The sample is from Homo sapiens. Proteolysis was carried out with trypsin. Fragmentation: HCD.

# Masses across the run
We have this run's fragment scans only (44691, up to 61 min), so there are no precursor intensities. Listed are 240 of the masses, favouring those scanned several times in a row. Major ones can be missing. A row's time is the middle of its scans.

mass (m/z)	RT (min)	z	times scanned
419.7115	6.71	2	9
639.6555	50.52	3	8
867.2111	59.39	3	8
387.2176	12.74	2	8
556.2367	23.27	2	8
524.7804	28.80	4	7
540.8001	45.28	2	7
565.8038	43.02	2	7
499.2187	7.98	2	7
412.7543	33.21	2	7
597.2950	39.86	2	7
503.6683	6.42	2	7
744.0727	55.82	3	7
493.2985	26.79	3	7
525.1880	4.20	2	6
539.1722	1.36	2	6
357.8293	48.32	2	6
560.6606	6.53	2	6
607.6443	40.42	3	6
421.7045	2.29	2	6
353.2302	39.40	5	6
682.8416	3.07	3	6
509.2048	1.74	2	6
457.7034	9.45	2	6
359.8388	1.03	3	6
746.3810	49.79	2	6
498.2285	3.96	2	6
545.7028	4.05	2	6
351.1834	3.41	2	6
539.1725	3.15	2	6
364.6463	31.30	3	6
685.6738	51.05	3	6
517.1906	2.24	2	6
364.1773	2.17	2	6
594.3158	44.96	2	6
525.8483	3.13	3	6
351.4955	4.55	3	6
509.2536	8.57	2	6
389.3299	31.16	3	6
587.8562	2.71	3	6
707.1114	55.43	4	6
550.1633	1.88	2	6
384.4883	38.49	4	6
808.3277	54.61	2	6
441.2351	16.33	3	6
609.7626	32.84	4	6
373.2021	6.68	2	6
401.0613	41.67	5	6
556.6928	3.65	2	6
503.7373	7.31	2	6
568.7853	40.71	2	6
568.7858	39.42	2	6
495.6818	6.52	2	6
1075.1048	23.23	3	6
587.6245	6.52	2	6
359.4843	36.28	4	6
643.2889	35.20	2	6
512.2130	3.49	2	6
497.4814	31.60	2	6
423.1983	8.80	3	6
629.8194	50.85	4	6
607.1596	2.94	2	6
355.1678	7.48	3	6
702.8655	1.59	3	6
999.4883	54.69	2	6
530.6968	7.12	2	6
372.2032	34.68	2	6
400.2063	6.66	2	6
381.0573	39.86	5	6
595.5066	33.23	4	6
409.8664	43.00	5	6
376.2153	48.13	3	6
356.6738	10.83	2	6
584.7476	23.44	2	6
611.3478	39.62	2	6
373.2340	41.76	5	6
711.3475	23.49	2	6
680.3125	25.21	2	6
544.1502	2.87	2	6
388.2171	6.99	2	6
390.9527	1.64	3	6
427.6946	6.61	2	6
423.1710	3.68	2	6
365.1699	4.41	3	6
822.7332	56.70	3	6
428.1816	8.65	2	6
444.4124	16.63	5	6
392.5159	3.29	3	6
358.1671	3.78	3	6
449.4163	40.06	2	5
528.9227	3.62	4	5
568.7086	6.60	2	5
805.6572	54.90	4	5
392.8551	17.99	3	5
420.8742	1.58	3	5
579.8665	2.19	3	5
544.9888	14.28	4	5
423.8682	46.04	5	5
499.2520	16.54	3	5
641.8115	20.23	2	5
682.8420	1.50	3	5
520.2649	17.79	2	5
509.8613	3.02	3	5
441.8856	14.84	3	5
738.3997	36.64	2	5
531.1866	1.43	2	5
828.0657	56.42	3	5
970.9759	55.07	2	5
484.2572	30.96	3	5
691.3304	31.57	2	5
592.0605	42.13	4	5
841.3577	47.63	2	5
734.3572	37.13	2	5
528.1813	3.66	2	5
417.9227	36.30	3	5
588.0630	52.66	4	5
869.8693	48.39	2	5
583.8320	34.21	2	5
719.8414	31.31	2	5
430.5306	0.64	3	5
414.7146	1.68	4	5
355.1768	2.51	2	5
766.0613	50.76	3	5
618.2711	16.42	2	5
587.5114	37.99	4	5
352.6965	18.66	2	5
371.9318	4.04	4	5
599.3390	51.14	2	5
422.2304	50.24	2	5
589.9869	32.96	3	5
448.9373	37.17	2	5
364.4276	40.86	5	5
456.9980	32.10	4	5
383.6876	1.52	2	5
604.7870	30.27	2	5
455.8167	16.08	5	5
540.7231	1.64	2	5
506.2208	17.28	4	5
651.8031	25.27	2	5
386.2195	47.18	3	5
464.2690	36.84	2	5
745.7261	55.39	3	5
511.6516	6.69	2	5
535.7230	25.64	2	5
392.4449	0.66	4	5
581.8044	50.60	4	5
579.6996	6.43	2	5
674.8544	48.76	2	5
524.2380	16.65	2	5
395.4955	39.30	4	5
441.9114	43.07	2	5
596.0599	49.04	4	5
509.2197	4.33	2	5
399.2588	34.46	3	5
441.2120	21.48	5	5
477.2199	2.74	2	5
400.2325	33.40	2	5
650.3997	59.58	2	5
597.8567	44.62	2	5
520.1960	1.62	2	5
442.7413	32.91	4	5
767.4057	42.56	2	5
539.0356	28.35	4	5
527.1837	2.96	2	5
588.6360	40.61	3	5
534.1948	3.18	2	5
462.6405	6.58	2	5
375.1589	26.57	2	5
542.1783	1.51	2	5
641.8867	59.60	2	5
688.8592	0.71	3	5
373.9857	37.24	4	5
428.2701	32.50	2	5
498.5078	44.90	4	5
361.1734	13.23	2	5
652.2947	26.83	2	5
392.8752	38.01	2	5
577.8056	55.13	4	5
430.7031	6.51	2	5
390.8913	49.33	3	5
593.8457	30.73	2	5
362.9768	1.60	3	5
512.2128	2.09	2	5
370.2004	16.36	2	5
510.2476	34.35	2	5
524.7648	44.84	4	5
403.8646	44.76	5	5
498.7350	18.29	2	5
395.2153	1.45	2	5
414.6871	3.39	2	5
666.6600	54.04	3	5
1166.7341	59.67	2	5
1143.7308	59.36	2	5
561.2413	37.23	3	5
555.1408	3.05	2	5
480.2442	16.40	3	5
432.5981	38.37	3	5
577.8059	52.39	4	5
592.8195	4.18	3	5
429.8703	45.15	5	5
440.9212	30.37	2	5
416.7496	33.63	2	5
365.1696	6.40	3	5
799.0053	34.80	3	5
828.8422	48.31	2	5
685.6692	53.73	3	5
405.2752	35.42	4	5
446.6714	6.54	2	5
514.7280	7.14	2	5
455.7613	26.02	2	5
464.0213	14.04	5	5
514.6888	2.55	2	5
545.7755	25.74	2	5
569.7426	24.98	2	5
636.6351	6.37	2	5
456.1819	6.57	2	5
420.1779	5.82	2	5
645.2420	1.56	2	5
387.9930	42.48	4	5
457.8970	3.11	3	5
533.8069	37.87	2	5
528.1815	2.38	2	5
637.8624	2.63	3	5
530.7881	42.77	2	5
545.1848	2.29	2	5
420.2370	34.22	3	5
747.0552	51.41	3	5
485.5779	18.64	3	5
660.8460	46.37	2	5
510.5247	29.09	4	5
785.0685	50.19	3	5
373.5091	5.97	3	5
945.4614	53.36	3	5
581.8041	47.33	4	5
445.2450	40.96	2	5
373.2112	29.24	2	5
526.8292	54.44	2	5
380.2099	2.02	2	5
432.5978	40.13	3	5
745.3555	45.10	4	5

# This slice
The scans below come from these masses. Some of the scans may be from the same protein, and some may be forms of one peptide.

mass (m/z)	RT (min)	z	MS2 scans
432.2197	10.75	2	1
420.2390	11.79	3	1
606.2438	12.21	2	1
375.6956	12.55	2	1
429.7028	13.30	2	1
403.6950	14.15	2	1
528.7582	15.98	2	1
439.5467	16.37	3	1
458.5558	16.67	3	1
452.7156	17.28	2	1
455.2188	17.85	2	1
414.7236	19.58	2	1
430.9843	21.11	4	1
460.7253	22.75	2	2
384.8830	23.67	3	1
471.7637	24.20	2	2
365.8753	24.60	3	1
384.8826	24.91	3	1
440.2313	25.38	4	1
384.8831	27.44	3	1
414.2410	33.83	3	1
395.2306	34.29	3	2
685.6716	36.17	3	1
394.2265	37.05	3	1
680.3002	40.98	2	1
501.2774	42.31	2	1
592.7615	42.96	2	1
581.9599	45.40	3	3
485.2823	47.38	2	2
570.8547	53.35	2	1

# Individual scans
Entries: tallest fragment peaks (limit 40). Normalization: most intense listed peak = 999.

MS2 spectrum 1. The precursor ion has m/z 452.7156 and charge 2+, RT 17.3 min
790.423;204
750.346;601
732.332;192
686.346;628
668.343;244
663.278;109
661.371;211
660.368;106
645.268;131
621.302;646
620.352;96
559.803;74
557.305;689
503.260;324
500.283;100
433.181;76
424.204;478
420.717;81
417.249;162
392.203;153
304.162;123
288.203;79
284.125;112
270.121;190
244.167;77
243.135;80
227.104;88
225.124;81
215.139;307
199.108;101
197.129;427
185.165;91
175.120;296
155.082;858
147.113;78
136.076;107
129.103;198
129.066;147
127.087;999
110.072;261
What each peak is: y1 +R at 175.120, y2 +E at 304.162, y3 +L at 417.249, y5 +GM(+15.99) at 621.302, y6 +E at 750.346, y7(2+) +P at 424.204, b2 +GP at 155.082, b3 +E at 284.125, y4-CH4SO at 500.283, y5-CH4SO at 557.305, y6-CH4SO at 686.346, y6-H2O at 732.332, y7-CH4SO(2+) at 392.203, a2 at 127.087, parent-CH4SO(2+) at 420.717, int. PE-CO at 199.108, int. LE-CO at 215.139, int. LE-H2O at 225.124, int. PE at 227.104, int. LE at 243.135
Best match: GPEGM(+15.99)LER (prob. 99%)
Protein: Intracellular hyaluronan-binding protein 4 (HABP4, Q5JVS0)

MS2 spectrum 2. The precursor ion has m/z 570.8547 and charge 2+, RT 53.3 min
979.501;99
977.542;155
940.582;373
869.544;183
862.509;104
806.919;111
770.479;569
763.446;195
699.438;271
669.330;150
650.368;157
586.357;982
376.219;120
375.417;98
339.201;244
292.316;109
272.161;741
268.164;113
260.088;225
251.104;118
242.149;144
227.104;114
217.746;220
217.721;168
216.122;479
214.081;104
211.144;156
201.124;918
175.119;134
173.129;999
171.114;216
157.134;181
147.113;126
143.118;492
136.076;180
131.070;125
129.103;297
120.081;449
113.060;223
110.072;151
What each peak is: y1 +K at 147.113, y3 +QT at 376.219, y5 +PL at 586.357, y6 +L at 699.438, y7 +A at 770.479, y8 +V at 869.544, y9 +A at 940.582, b2 +SL at 201.124, b3 +A at 272.161, y1-H2O at 129.103, a2 at 173.129, int. AV-CO at 143.118, int. AV at 171.114, int. LP at 211.144, int. LQ at 242.149, int. PLQ at 339.201
Best match: SLAVALPLQTK (prob. 99%)
Protein: Pleiotropic regulator 1 (PLRG1, O43660)

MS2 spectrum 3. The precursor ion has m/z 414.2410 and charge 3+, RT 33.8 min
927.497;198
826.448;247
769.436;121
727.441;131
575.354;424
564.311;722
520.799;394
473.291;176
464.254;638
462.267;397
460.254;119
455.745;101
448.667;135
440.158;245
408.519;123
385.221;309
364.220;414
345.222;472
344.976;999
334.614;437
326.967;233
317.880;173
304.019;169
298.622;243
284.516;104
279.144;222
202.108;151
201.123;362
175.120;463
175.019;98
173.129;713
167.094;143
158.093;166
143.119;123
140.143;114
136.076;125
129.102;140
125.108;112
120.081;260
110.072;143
What each peak is: y1 +R at 175.120, y4 +STV at 462.267, y5 +I at 575.354, y6 +H(+57.02) at 769.436, y6(2+) at 385.221, y7 +G at 826.448, y8 +T at 927.497, y8(2+) at 464.254, y9(2+) +L at 520.799, y10(2+) +S at 564.311, b2 +LS at 201.123, y1-NH3 at 158.093, y8-NH3(2+) at 455.745, a2 at 173.129, Imm-H at 110.072
Best match: LSLTGH(+57.02)ISTVR (prob. 90%)
Protein: Pleiotropic regulator 1 (PLRG1, O43660)

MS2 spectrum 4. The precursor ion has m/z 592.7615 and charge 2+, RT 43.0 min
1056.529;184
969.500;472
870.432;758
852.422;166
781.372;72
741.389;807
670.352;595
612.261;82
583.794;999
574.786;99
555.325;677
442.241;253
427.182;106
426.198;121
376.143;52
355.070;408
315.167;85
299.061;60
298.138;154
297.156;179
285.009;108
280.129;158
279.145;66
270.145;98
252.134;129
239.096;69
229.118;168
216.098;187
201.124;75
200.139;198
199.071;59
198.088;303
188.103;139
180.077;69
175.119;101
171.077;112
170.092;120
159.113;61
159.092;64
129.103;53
What each peak is: y6 at 781.372, y1-H2O at 129.103, a2 at 376.143, Imm-W at 159.092
Best match: (+57.02)-C(+57.02)WDLEYNK (prob. 35%); else anything else (prob. 65%)
Protein: Pleiotropic regulator 1 (PLRG1, O43660), if the peptide is right

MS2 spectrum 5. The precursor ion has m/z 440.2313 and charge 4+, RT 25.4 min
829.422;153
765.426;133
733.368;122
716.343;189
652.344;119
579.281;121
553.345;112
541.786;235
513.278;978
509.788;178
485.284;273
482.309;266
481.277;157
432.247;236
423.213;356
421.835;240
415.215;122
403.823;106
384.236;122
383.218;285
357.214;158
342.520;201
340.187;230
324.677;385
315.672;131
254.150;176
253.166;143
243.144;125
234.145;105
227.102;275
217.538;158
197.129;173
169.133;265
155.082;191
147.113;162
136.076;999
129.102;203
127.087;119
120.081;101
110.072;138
What each peak is: y1 +K at 147.113, y2 +S at 234.145, y4 +PT at 432.247, y5 +M(+15.99) at 579.281, y6 +H at 716.343, y7 +L at 829.422, y7(2+) at 415.215, y9(3+) +PV at 342.520, y10(2+) +G at 541.786, b3 +LRN at 384.236, b4 +E at 513.278, b6 +YG at 733.368, y1-H2O at 129.102, y6-CH4SO at 652.344, y7-CH4SO at 765.426, y7-CH4SO(2+) at 383.218, y10-CH4SO(2+) at 509.788, b2-NH3 at 253.166, b2-NH3(2+) at 127.087, a4 at 485.284, int. GP at 155.082, int. PV-CO at 169.133, int. PV at 197.129, int. GPV at 254.150, Imm-H at 110.072, Imm-Y at 136.076
Best match: LRNEYGPVLHM(+15.99)PTSK (prob. 99%)
Protein: Pleiotropic regulator 1 (PLRG1, O43660)

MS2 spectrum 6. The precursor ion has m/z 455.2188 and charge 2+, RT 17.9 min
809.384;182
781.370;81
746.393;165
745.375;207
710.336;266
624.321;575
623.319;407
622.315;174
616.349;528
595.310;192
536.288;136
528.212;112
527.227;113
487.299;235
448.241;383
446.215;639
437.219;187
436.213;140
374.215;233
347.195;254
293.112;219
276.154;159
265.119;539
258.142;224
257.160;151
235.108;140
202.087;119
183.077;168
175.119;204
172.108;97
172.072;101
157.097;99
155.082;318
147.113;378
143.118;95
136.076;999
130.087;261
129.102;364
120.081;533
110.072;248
What each peak is: y1 +K at 147.113, y2 +E at 276.154, y3 +A at 347.195, y4 +T at 448.241, y5 +F at 595.310, y6 +D at 710.336, y7 +A at 781.370, y1-H2O at 129.102, y1-NH3 at 130.087, y2-H2O at 258.142, b2-NH3 at 183.077, a2 at 172.108, parent-H2O(2+) at 446.215, Imm-F at 120.081
Best match: QADFTAEK (prob. 99%)
Protein: Intracellular hyaluronan-binding protein 4 (HABP4, Q5JVS0)

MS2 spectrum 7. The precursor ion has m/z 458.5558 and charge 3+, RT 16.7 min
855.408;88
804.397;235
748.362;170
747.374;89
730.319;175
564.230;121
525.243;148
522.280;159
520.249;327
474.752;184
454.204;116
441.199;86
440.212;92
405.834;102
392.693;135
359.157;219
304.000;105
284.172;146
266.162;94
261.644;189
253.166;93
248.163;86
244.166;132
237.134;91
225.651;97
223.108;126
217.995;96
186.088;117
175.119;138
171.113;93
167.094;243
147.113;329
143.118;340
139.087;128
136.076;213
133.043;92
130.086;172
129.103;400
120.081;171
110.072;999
What each peak is: y1 +K at 147.113, y2 +H at 284.172, y6 at 748.362, b4 at 454.204, b5 +A at 525.243, y1-H2O at 129.103, y1-NH3 at 130.086, y2-H2O at 266.162, Imm-H at 110.072, Imm-Y at 136.076
Best match: (+57.02)-GPQNATDSYVHK (prob. 40%); else anything else (prob. 60%)
Protein: Pleiotropic regulator 1 (PLRG1, O43660), if the peptide is right

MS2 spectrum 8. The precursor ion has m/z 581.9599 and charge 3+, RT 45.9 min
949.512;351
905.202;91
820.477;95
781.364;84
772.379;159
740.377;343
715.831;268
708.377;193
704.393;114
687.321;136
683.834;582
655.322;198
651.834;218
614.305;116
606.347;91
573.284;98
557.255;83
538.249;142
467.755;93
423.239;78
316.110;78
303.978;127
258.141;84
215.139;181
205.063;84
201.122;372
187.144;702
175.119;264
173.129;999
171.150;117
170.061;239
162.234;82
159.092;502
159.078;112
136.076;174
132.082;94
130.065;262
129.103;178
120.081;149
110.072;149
What each peak is: y1 +R at 175.119, y5 at 704.393, y10(2+) at 687.321, y11(2+) +G at 715.831, y12(2+) +I at 772.379, b2 +SI at 201.122, a2 at 173.129, Imm-H at 110.072, Imm-F at 120.081, Imm-Y at 136.076
Best match: SIIGMIDM(+31.99)FHKYTR (prob. 25%); else SIIGM(+31.99)IDMFHKYTR (prob. 10%); else anything else (prob. 65%)
Protein: Protein S100-A7 (S100A7, P31151), if the peptide is right

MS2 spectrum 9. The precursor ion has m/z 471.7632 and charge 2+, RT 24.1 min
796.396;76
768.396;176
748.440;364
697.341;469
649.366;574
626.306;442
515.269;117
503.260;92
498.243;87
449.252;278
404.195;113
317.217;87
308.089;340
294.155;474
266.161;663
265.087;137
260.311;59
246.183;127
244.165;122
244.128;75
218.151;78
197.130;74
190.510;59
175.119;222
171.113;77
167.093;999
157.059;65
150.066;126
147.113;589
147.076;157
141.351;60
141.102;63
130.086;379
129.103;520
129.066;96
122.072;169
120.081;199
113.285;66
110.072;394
What each peak is: y1 +K at 147.113, y2 +V at 246.183, y3 +A at 317.217, y6 +FGQ at 649.366, y7 +V at 748.440, b2 +H(+57.02)V at 294.155, b4 +FG at 498.243, b5 +Q at 626.306, b6 +A at 697.341, b7 +V at 796.396, y1-H2O at 129.103, y1-NH3 at 130.086, a1 at 167.093, a2 at 266.161, int. AV at 171.113, int. FGQA at 404.195, Imm-H at 110.072, Imm-F at 120.081
Best match: H(+57.02)VFGQAVK (prob. 65%); else (+57.02)-HVFGQAVK (prob. 25%)
Protein: Coronin-1C (CORO1C, Q9ULV4)

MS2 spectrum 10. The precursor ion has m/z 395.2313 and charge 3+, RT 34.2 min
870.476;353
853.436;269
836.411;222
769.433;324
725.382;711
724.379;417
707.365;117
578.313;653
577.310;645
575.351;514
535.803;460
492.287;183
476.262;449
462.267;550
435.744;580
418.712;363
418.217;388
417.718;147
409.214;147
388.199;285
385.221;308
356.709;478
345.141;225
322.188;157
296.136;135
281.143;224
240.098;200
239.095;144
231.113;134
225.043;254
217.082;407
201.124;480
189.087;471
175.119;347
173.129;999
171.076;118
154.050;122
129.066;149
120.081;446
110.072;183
Compared with scan 3, this peptide measures about 57.03 Da lighter. Shared peaks include that scan's b2, y1, y4 and y5. Shifted by that mass, divided by the ion's charge: that scan's y6(2+) to 356.709, y7 to 769.433, y8 to 870.476, y8(2+) to 435.744, y9(2+) to 492.287.
What each peak is: y1 +R at 175.119, y4 +STV at 462.267, y5 +I at 575.351, y6(2+) +H at 356.709, y7 +G at 769.433, y7(2+) at 385.221, y8 +T at 870.476, y8(2+) at 435.744, y9(2+) +L at 492.287, y10(2+) +S at 535.803, b2 +LS at 201.124, a2 at 173.129, int. ST-H2O at 171.076, int. ST at 189.087, int. TGH at 296.136, Imm-H at 110.072
Best match: LSLTGHISTVR (prob. 99%)
Protein: Pleiotropic regulator 1 (PLRG1, O43660)

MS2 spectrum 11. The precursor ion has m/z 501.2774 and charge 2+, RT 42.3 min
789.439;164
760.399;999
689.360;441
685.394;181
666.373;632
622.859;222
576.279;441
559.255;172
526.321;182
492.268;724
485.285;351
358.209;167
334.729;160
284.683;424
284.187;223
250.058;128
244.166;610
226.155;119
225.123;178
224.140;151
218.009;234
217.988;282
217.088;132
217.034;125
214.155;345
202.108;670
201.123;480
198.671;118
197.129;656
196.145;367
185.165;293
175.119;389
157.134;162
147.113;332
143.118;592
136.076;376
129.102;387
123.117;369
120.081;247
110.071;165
What each peak is: y1 +K at 147.113, y2 +P at 244.166, y3 +N at 358.209, y4 +W(+31.99) at 576.279, y5 +L at 689.360, y6 +A at 760.399, y1-H2O at 129.102, y2-H2O at 226.155, y4-NH3 at 559.255, b2-H2O at 224.140, b2-NH3 at 225.123, a2 at 214.155, parent-H2O(2+) at 492.268
Best match: QLALW(+31.99)NPK (prob. 90%)
Protein: Coronin-1C (CORO1C, Q9ULV4)

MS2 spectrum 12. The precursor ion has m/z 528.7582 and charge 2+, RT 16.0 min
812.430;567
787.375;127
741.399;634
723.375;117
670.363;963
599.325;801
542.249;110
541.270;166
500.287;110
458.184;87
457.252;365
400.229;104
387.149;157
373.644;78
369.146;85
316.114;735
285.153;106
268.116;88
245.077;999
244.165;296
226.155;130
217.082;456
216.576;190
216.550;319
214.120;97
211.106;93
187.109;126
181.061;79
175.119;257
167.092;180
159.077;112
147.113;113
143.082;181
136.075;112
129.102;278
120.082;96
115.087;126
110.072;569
What each peak is: y1 +R at 175.119, y4 +AGP at 400.229, y5 +G at 457.252, y7 +AA at 599.325, y8 +A at 670.363, y9 +A at 741.399, y10 +A at 812.430, b2 +DE at 245.077, b3 +A at 316.114, b4 +A at 387.149, b5 +A at 458.184, b4-H2O at 369.146, a2 at 217.082, int. AA-CO at 115.087, int. AA at 143.082, int. AAA at 214.120, int. AAAA at 285.153
Best match: DEAAAAAGAGPR (prob. 99%)
Protein: Intracellular hyaluronan-binding protein 4 (HABP4, Q5JVS0)

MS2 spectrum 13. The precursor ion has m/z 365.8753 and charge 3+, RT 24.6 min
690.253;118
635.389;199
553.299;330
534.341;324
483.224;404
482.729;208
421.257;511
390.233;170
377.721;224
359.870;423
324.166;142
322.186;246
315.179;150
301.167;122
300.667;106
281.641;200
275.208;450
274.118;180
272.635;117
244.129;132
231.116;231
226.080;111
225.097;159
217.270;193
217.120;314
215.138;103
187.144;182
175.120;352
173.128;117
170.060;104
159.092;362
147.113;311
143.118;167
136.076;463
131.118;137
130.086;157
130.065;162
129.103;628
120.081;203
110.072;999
What each peak is: y1 +R at 175.120, y2 +F at 322.186, y3 +V at 421.257, y4 +L at 534.341, y5 +T at 635.389, b2 +HS at 225.097, b3 +V at 324.166, b4(2+) +H at 231.116, b5(2+) +T at 281.641, y6-H2O(2+) at 377.721, b5-H2O(2+) at 272.635, parent-H2O(3+) at 359.870, int. TL-CO at 187.144, int. TL at 215.138, Imm-H at 110.072, Imm-F at 120.081
Best match: HSVHTLVFR (prob. 99%)
Protein: Pleiotropic regulator 1 (PLRG1, O43660)

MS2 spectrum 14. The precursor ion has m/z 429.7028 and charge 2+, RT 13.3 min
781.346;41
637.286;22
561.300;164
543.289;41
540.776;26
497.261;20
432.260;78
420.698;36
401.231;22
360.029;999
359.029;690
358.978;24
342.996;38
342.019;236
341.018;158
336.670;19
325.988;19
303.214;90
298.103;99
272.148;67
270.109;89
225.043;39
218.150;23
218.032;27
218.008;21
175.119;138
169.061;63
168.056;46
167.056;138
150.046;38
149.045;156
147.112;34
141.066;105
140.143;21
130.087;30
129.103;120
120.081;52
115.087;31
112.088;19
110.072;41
What each peak is: y1 +R at 175.119, y2 +K at 303.214, y3 +E at 432.260, y4 +E at 561.300, b3 +(-17.03)-QEG at 298.103, y4-H2O at 543.289, y4-H2O(2+) at 272.148, a3 at 270.109, parent-H2O(2+) at 420.698, Imm-R-NH3 at 112.088
Best match: (-17.03)-QEGEEKR (prob. 60%); else anything else (prob. 40%)
Protein: MAP7 domain-containing protein 2 (MAP7D2, Q96T17), if the peptide is right

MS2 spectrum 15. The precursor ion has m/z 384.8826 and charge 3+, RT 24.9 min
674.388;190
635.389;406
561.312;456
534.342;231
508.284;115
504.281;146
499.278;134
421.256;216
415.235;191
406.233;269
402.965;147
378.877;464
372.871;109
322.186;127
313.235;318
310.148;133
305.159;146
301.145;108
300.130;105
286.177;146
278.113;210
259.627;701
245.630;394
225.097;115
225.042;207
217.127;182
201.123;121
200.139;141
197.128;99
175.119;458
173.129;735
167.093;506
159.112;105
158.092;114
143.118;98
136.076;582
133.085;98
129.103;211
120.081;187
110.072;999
Compared with scan 13, this peptide measures about 57.02 Da heavier. Recurring here: that scan's b2, y1, y2, y3, y4 and y5. Shifted by that mass, divided by the ion's charge: that scan's b4(2+) to 259.627, b5(2+) to 310.148.
What each peak is: y1 +R at 175.119, y2 +F at 322.186, y3 +V at 421.256, y4 +L at 534.342, y5 +T at 635.389, y6(2+) +H(+57.02) at 415.235, y8(2+) +SV at 508.284, b2 +HS at 225.097, b4(2+) +VH(+57.02) at 259.627, b5(2+) +T at 310.148, y1-NH3 at 158.092, y2-NH3 at 305.159, y6-H2O(2+) at 406.233, y8-H2O(2+) at 499.278, b5-H2O(2+) at 301.145, parent-H2O(3+) at 378.877, Imm-H at 110.072, Imm-F at 120.081
Best match: HSVH(+57.02)TLVFR (prob. 90%)
Protein: Pleiotropic regulator 1 (PLRG1, O43660)

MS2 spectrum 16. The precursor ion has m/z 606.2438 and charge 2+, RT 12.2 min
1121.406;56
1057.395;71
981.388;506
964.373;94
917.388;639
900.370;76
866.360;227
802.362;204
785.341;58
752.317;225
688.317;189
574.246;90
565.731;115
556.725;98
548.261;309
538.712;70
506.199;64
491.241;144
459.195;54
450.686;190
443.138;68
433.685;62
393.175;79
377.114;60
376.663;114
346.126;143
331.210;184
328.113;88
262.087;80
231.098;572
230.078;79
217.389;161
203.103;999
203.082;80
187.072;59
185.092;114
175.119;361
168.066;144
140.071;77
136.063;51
What each peak is: y1 +R at 175.119, y3 +GV at 331.210, y4 +C(+57.02) at 491.241, y5 +G at 548.261, y7 +M(+15.99)G at 752.317, y7(2+) at 376.663, y8 +N at 866.360, y8(2+) at 433.685, y9 +D at 981.388, b2 +TE at 231.098, b3 +D at 346.126, y7-CH4SO at 688.317, y8-CH4SO at 802.362, y9-CH4SO at 917.388, b3-H2O at 328.113, b4-NH3 at 443.138, a2 at 203.103, parent-CH4SO(2+) at 574.246, int. DN at 230.078, int. NM(+15.99) at 262.087, int. DNM(+15.99) at 377.114
Best match: TEDNM(+15.99)GGC(+57.02)GVR (prob. 99%)
Protein: Intracellular hyaluronan-binding protein 4 (HABP4, Q5JVS0)

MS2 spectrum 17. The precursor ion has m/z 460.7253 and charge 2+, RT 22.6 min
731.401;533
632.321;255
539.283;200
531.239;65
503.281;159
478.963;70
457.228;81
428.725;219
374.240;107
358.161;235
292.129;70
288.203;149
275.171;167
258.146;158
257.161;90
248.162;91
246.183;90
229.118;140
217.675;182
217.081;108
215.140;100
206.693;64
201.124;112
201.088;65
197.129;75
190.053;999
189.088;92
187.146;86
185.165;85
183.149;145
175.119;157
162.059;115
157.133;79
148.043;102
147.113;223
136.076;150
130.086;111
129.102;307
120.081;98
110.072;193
What each peak is: y1 +K at 147.113, y2 +Q at 275.171, y3 +V at 374.240, y4 +E at 503.281, y5 +E at 632.321, y6 +V at 731.401, b1 +(+42.01)-M(+15.99) at 190.053, y1-H2O at 129.102, y1-NH3 at 130.086, y2-H2O at 257.161, y2-NH3 at 258.146, a1 at 162.059, parent-CH4SO(2+) at 428.725, int. VE-CO at 201.124, int. VE at 229.118, int. VEE at 358.161, int. VEEV at 457.228
Best match: (+42.01)-M(+15.99)VEEVQK (prob. 99%)
Protein: Pleiotropic regulator 1 (PLRG1, O43660)

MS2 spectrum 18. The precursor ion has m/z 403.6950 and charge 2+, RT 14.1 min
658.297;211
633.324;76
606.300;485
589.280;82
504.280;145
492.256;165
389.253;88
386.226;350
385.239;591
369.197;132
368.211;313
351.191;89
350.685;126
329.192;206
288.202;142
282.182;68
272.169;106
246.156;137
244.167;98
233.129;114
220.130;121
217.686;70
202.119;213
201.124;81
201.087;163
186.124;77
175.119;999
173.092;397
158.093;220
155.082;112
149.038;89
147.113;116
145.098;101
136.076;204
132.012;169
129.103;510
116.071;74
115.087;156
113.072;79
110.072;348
What each peak is: y1 +R at 175.119, y2 +P at 272.169, y3 +G at 329.192, y4 +Y at 492.256, y5 +N at 606.300, b2 +AE at 201.087, y1-NH3 at 158.093, y5-NH3 at 589.280, a2 at 173.092, Imm-Y at 136.076
Best match: AENYGPR (prob. 99%)
Protein: Intracellular hyaluronan-binding protein 4 (HABP4, Q5JVS0)

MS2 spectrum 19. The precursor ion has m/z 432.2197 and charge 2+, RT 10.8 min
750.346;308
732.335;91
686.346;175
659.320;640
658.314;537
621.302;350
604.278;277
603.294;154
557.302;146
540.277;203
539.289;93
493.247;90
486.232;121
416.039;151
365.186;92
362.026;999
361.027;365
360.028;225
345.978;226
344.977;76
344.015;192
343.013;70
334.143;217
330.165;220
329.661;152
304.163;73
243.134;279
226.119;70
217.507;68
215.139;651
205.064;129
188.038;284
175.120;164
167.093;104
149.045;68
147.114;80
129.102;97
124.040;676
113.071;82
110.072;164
What each peak is: y1 +K at 147.114, y3 +M(+15.99)A at 365.186, y4 +Q at 493.247, y5 +Q at 621.302, y6 +E at 750.346, b2 +LE at 243.134, y1-H2O at 129.102, y5-CH4SO at 557.302, y5-NH3 at 604.278, y6-CH4SO at 686.346, y6-H2O at 732.335, a2 at 215.139
Best match: LEQQM(+15.99)AK (prob. 99%)
Protein: Coronin-1C (CORO1C, Q9ULV4)

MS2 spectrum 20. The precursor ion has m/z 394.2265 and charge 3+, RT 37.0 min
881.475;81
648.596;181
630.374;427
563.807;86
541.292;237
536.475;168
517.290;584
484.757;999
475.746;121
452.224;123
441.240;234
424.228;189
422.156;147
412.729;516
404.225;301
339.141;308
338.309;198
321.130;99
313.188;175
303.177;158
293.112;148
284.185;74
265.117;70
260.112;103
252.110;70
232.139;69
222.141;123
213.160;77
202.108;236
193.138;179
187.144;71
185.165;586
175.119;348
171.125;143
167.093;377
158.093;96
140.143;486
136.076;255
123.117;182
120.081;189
What each peak is: y1 +R at 175.119, y4 +GWV at 517.290, y5 +L at 630.374, y6(2+) +H(+57.02) at 412.729, y7 +G at 881.475, y7(2+) at 441.240, y8(2+) +S at 484.757, y9(2+) +I at 541.292, b2 +VI at 213.160, y1-NH3 at 158.093, y8-H2O(2+) at 475.746, a2 at 185.165, int. GH(+57.02) at 252.110, int. SGH(+57.02)-H2O at 321.130, int. SGH(+57.02) at 339.141, int. ISGH(+57.02) at 452.224
Best match: VISGH(+57.02)LGWVR (prob. 90%)
Protein: Pleiotropic regulator 1 (PLRG1, O43660)

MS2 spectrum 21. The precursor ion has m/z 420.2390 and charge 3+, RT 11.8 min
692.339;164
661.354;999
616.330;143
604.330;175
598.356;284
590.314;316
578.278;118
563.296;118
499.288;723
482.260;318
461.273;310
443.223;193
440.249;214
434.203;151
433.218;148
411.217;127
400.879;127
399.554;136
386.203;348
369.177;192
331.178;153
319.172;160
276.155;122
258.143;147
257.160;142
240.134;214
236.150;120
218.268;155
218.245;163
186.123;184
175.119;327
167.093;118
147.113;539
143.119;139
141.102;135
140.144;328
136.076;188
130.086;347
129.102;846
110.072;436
What each peak is: y1 +K at 147.113, y2 +E at 276.155, y3 +K(+57.02) at 461.273, y4 +E at 590.314, y5 +A at 661.354, y5(2+) at 331.178, b2 +KQ at 257.160, b3 +E at 386.203, b4 +I at 499.288, b5 +V at 598.356, y1-H2O at 129.102, y1-NH3 at 130.086, y2-H2O at 258.143, b2-NH3 at 240.134, b3-NH3 at 369.177, b4-NH3 at 482.260
Best match: KQEIVAEK(+57.02)EK (prob. 70%); else anything else (prob. 30%)
Protein: Coronin-1C (CORO1C, Q9ULV4), if the peptide is right

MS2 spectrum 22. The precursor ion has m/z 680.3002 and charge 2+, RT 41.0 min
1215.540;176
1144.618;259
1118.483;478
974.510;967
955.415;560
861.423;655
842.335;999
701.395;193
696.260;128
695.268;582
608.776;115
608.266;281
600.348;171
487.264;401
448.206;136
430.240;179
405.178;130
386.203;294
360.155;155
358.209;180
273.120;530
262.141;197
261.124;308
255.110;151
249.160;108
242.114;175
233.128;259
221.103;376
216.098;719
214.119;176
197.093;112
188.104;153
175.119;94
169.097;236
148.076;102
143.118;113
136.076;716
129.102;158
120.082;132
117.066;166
What each peak is: y2 +DK at 262.141, y4 +GE at 448.206, y6 +SC(+57.02) at 695.268, y7 +F at 842.335, y8 +L at 955.415, y9 +Y at 1118.483, y10 +P at 1215.540, y10(2+) at 608.266, b2 +(+57.02)-SP at 242.114, b3 +Y at 405.178, y1-H2O at 129.102, a1 at 117.066, a2 at 214.119, int. PY-CO at 233.128, int. PY at 261.124, Imm-F at 120.082, Imm-Y at 136.076
Best match: (+57.02)-SPYLFSC(+57.02)GEDK (prob. 80%); else anything else (prob. 20%)
Protein: Pleiotropic regulator 1 (PLRG1, O43660), if the peptide is right

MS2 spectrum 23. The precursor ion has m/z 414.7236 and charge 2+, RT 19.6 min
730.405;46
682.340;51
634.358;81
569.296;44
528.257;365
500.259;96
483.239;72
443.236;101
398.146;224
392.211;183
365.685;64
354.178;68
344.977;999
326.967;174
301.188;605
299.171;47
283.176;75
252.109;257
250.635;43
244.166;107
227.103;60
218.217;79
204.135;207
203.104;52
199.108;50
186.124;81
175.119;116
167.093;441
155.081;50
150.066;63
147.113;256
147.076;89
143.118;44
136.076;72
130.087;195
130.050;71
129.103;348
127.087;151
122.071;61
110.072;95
What each peak is: y1 +K at 147.113, y2 +G at 204.135, y3 +P at 301.188, y6 +GYI at 634.358, b2 +H(+57.02)G at 252.109, b4 +YI at 528.257, b6 +PG at 682.340, y1-H2O at 129.103, y1-NH3 at 130.087, y2-H2O at 186.124, y3-H2O at 283.176, a1 at 167.093, a4 at 500.259, int. PG-CO at 127.087, int. PG at 155.081, Imm-H at 110.072, Imm-Y at 136.076
Best match: H(+57.02)GYIPGK (prob. 50%); else (+57.02)-HGYIPGK (prob. 40%)
Protein: Coronin-1C (CORO1C, Q9ULV4)

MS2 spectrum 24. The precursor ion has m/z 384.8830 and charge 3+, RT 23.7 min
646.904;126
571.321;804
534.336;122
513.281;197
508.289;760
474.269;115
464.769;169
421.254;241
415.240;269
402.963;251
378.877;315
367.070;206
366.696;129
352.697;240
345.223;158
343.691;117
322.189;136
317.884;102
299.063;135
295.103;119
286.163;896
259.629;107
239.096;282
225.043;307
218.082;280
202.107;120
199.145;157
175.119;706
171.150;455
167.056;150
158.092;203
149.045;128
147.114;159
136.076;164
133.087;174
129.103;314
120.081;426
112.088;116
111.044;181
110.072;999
The same precursor as scan 15. The peaks in common include that scan's b4(2+), y1, y2, y3, y4, y6(2+) and y8(2+).
What each peak is: y1 +R at 175.119, y2 +F at 322.189, y3 +V at 421.254, y4 +L at 534.336, y6(2+) +H(+57.02)T at 415.240, y7(2+) +V at 464.769, y8(2+) +S at 508.289, b4(2+) at 259.629, b6(2+) +TL at 366.696, y1-NH3 at 158.092, parent-H2O(3+) at 378.877, Imm-H at 110.072, Imm-R-NH3 at 112.088, Imm-F at 120.081
Best match: HSVH(+57.02)TLVFR (prob. 90%)
Protein: Pleiotropic regulator 1 (PLRG1, O43660)

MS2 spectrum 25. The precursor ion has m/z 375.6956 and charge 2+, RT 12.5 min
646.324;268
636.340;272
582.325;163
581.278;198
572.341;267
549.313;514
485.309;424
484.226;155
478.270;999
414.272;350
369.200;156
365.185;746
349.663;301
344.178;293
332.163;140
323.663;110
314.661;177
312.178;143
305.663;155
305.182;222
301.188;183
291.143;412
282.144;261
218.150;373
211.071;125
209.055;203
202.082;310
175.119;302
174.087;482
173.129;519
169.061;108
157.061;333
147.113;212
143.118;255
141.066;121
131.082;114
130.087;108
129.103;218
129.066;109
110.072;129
What each peak is: y1 +K at 147.113, y2 +A at 218.150, y3 +M(+15.99) at 365.185, y4 +L at 478.270, y6 +SA at 636.340, b2 +NS at 202.082, y1-H2O at 129.103, y1-NH3 at 130.087, y3-CH4SO at 301.188, y4-CH4SO at 414.272, y5-CH4SO at 485.309, y6-CH4SO at 572.341, a2 at 174.087, int. ALM(+15.99) at 332.163
Best match: NSALM(+15.99)AK (prob. 99%)
Protein: Pleiotropic regulator 1 (PLRG1, O43660)

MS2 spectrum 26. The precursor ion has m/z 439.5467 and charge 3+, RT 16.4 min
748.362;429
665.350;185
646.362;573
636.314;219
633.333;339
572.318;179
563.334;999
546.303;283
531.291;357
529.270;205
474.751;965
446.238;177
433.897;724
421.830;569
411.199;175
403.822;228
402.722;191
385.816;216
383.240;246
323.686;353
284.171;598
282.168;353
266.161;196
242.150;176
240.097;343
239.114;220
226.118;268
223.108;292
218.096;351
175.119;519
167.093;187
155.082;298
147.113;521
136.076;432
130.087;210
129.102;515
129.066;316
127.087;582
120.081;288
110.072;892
What each peak is: y1 +K at 147.113, y2 +H at 284.171, y3 +V at 383.240, y4 +Y at 546.303, y5 +S at 633.333, y6 +D at 748.362, b2 +GP at 155.082, y1-H2O at 129.102, y1-NH3 at 130.087, y2-H2O at 266.161, y4-NH3 at 529.270, a2 at 127.087, int. PQNA at 411.199, Imm-H at 110.072, Imm-Y at 136.076
Best match: GPQNATDSYVHK (prob. 99%)
Protein: Pleiotropic regulator 1 (PLRG1, O43660)

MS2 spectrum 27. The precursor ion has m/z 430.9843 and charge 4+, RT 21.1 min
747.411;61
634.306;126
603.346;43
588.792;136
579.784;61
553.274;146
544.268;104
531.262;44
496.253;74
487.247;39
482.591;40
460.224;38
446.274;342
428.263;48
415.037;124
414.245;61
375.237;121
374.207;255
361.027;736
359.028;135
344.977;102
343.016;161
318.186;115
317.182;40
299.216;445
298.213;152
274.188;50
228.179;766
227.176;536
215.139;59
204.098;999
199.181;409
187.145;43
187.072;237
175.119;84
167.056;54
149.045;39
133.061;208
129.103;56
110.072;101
What each peak is: y1 +R at 175.119, y2 +V at 274.188, y3 +T at 375.237, y4 +A at 446.274, b5 at 496.253, b11(2+) at 553.274, b12(2+) +A at 588.792, y4-H2O at 428.263, b10-H2O(2+) at 487.247, b11-H2O(2+) at 544.268, b12-H2O(2+) at 579.784, Imm-H at 110.072
Best match: ASVHTLSGHTNAVATVR (prob. 90%)
Protein: Pleiotropic regulator 1 (PLRG1, O43660)

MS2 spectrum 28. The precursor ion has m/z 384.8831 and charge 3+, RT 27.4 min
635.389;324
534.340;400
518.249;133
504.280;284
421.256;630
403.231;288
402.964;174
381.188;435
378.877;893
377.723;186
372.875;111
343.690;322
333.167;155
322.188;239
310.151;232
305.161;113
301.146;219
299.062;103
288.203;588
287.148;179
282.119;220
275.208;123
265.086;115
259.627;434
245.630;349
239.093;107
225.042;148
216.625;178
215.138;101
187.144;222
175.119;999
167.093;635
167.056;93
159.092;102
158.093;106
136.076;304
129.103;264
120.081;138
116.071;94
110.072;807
The same precursor as scan 24, but 4 min later. A modification may sit on another residue here, which would move the fragments between the two sites. Recurring here: that scan's b4(2+), y1, y2, y3 and y4.
What each peak is: y1 +R at 175.119, y2 +F at 322.188, y3 +V at 421.256, y4 +L at 534.340, y5 +T at 635.389, b2 +H(+57.02)S at 282.119, b3 +V at 381.188, b4 +H at 518.249, b4(2+) at 259.627, b5(2+) +T at 310.151, y1-NH3 at 158.093, y2-NH3 at 305.161, y6-H2O(2+) at 377.723, b5-H2O(2+) at 301.146, a1 at 167.093, parent-H2O(3+) at 378.877, int. TL-CO at 187.144, int. TL at 215.138, Imm-H at 110.072, Imm-F at 120.081
Best match: H(+57.02)SVHTLVFR (prob. 55%); else (+57.02)-HSVHTLVFR (prob. 15%); else anything else (prob. 30%)
Protein: Pleiotropic regulator 1 (PLRG1, O43660), if the peptide is right

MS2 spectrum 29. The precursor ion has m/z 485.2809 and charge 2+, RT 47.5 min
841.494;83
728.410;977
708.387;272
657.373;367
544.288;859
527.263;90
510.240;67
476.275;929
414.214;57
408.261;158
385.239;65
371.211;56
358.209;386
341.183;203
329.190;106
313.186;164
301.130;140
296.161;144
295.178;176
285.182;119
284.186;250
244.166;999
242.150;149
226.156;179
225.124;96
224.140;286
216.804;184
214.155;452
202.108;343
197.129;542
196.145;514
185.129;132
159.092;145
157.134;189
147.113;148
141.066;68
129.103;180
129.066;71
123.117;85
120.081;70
Against scan 11, the neutral mass is about 31.99 Da lighter. The peaks in common include that scan's y1, y2 and y3. Moved by the same mass: scan 11's y4 to 544.288, y5 to 657.373, y6 to 728.410.
What each peak is: y1 +K at 147.113, y2 +P at 244.166, y3 +N at 358.209, y4 +W at 544.288, y5 +L at 657.373, y5(2+) at 329.190, y6 +A at 728.410, y7 +L at 841.494, b2 +QL at 242.150, b3 +A at 313.186, y1-H2O at 129.103, y2-H2O at 226.156, y3-NH3 at 341.183, y4-NH3 at 527.263, b2-H2O at 224.140, b2-NH3 at 225.124, b3-H2O at 295.178, b3-NH3 at 296.161, b4-H2O at 408.261, b6-H2O at 708.387, a2 at 214.155, parent-H2O(2+) at 476.275, int. LA-CO at 157.134, int. LA at 185.129, int. WN at 301.130, int. ALW at 371.211, int. LWN at 414.214, Imm-W at 159.092
Best match: QLALWNPK (prob. 99%)
Protein: Coronin-1C (CORO1C, Q9ULV4)

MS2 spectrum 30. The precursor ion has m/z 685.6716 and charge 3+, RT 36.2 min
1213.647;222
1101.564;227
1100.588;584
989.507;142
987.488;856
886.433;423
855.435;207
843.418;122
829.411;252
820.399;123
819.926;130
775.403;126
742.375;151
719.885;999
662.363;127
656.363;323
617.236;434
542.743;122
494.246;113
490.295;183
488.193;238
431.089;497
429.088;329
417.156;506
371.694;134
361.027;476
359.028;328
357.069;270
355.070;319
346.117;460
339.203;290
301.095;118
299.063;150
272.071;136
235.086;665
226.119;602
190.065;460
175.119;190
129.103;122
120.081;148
What each peak is: y1 +R at 175.119, y4 +TTI at 490.295, y6 +HD at 742.375, y6(2+) at 371.694, y7 +S at 829.411, y8 +G at 886.433, y9 +T at 987.488, y9(2+) at 494.246, y10 +I at 1100.588, y11 +I at 1213.647, y13(2+) +PQ at 719.885, y15(2+) +AE at 819.926, y16(2+) +A at 855.435, b2 +(+57.02)-C(+57.02)Q at 346.117, b3 +A at 417.156, b4 +A at 488.193, b5 +E at 617.236, y12-H2O(2+) at 662.363, y14-H2O(2+) at 775.403, a1 at 190.065, int. PQ at 226.119, int. PQI at 339.203
Best match: (+57.02)-C(+57.02)QAAEPQIITGSHDTTIR (prob. 75%); else anything else (prob. 25%)
Protein: Pleiotropic regulator 1 (PLRG1, O43660), if the peptide is right

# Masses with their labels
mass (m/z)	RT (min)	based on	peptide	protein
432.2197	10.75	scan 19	LEQQM(+15.99)AK	CORO1C
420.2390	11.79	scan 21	KQEIVAEK(+57.02)EK (uncertain)	CORO1C, if the peptide is right
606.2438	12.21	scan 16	TEDNM(+15.99)GGC(+57.02)GVR	HABP4
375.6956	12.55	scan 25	NSALM(+15.99)AK	PLRG1
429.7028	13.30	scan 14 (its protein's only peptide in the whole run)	(-17.03)-QEGEEKR (uncertain)	MAP7D2, if the peptide is right (rests on one peptide)
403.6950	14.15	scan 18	AENYGPR	HABP4
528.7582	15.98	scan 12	DEAAAAAGAGPR	HABP4
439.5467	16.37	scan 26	GPQNATDSYVHK	PLRG1
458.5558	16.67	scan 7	(+57.02)-GPQNATDSYVHK (only a guess)	PLRG1, if the peptide is right
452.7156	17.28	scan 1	GPEGM(+15.99)LER	HABP4
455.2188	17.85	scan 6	QADFTAEK	HABP4
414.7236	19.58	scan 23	H(+57.02)GYIPGK (site uncertain)	CORO1C
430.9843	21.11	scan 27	ASVHTLSGHTNAVATVR	PLRG1
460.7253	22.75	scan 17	(+42.01)-M(+15.99)VEEVQK	PLRG1
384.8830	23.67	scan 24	HSVH(+57.02)TLVFR	PLRG1
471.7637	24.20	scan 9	H(+57.02)VFGQAVK (site uncertain)	CORO1C
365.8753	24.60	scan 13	HSVHTLVFR	PLRG1
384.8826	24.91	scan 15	HSVH(+57.02)TLVFR	PLRG1
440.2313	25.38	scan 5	LRNEYGPVLHM(+15.99)PTSK	PLRG1
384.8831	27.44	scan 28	H(+57.02)SVHTLVFR (uncertain)	PLRG1, if the peptide is right
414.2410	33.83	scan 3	LSLTGH(+57.02)ISTVR	PLRG1
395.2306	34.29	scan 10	LSLTGHISTVR	PLRG1
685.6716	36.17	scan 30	(+57.02)-C(+57.02)QAAEPQIITGSHDTTIR (uncertain)	PLRG1, if the peptide is right
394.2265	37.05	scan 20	VISGH(+57.02)LGWVR	PLRG1
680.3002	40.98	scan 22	(+57.02)-SPYLFSC(+57.02)GEDK (uncertain)	PLRG1, if the peptide is right
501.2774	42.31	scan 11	QLALW(+31.99)NPK	CORO1C
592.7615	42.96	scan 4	(+57.02)-C(+57.02)WDLEYNK (only a guess)	PLRG1, if the peptide is right
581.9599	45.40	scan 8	SIIGMIDM(+31.99)FHKYTR (only a guess)	S100A7, if the peptide is right
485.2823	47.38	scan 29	QLALWNPK	CORO1C
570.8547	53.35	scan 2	SLAVALPLQTK	PLRG1

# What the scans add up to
- Scans 1, 6, 12, 16 and 18: 5 peptides of Intracellular hyaluronan-binding protein 4 (HABP4, Q5JVS0). These scans cover residues 59-70, 135-142, 159-166, 229-239 and 385-391 of its 413 residues.
- Scans 2, 3, 5, 10, 13, 15, 17, 20, 24, 25, 26 and 27: 9 peptides of Pleiotropic regulator 1 (PLRG1, O43660). These scans cover residues 1-16, 48-62, 69-80, 125-135, 174-180, 199-208, 240-250 and 321-337 of its 514 residues. Scans 4, 7, 22, 28 and 30 may belong here too.
- Scans 9, 11, 19, 23 and 29: 4 peptides of Coronin-1C (CORO1C, Q9ULV4). These scans cover residues 12-19, 244-251, 392-398 and 465-471 of its 474 residues. Scan 21 may belong here too.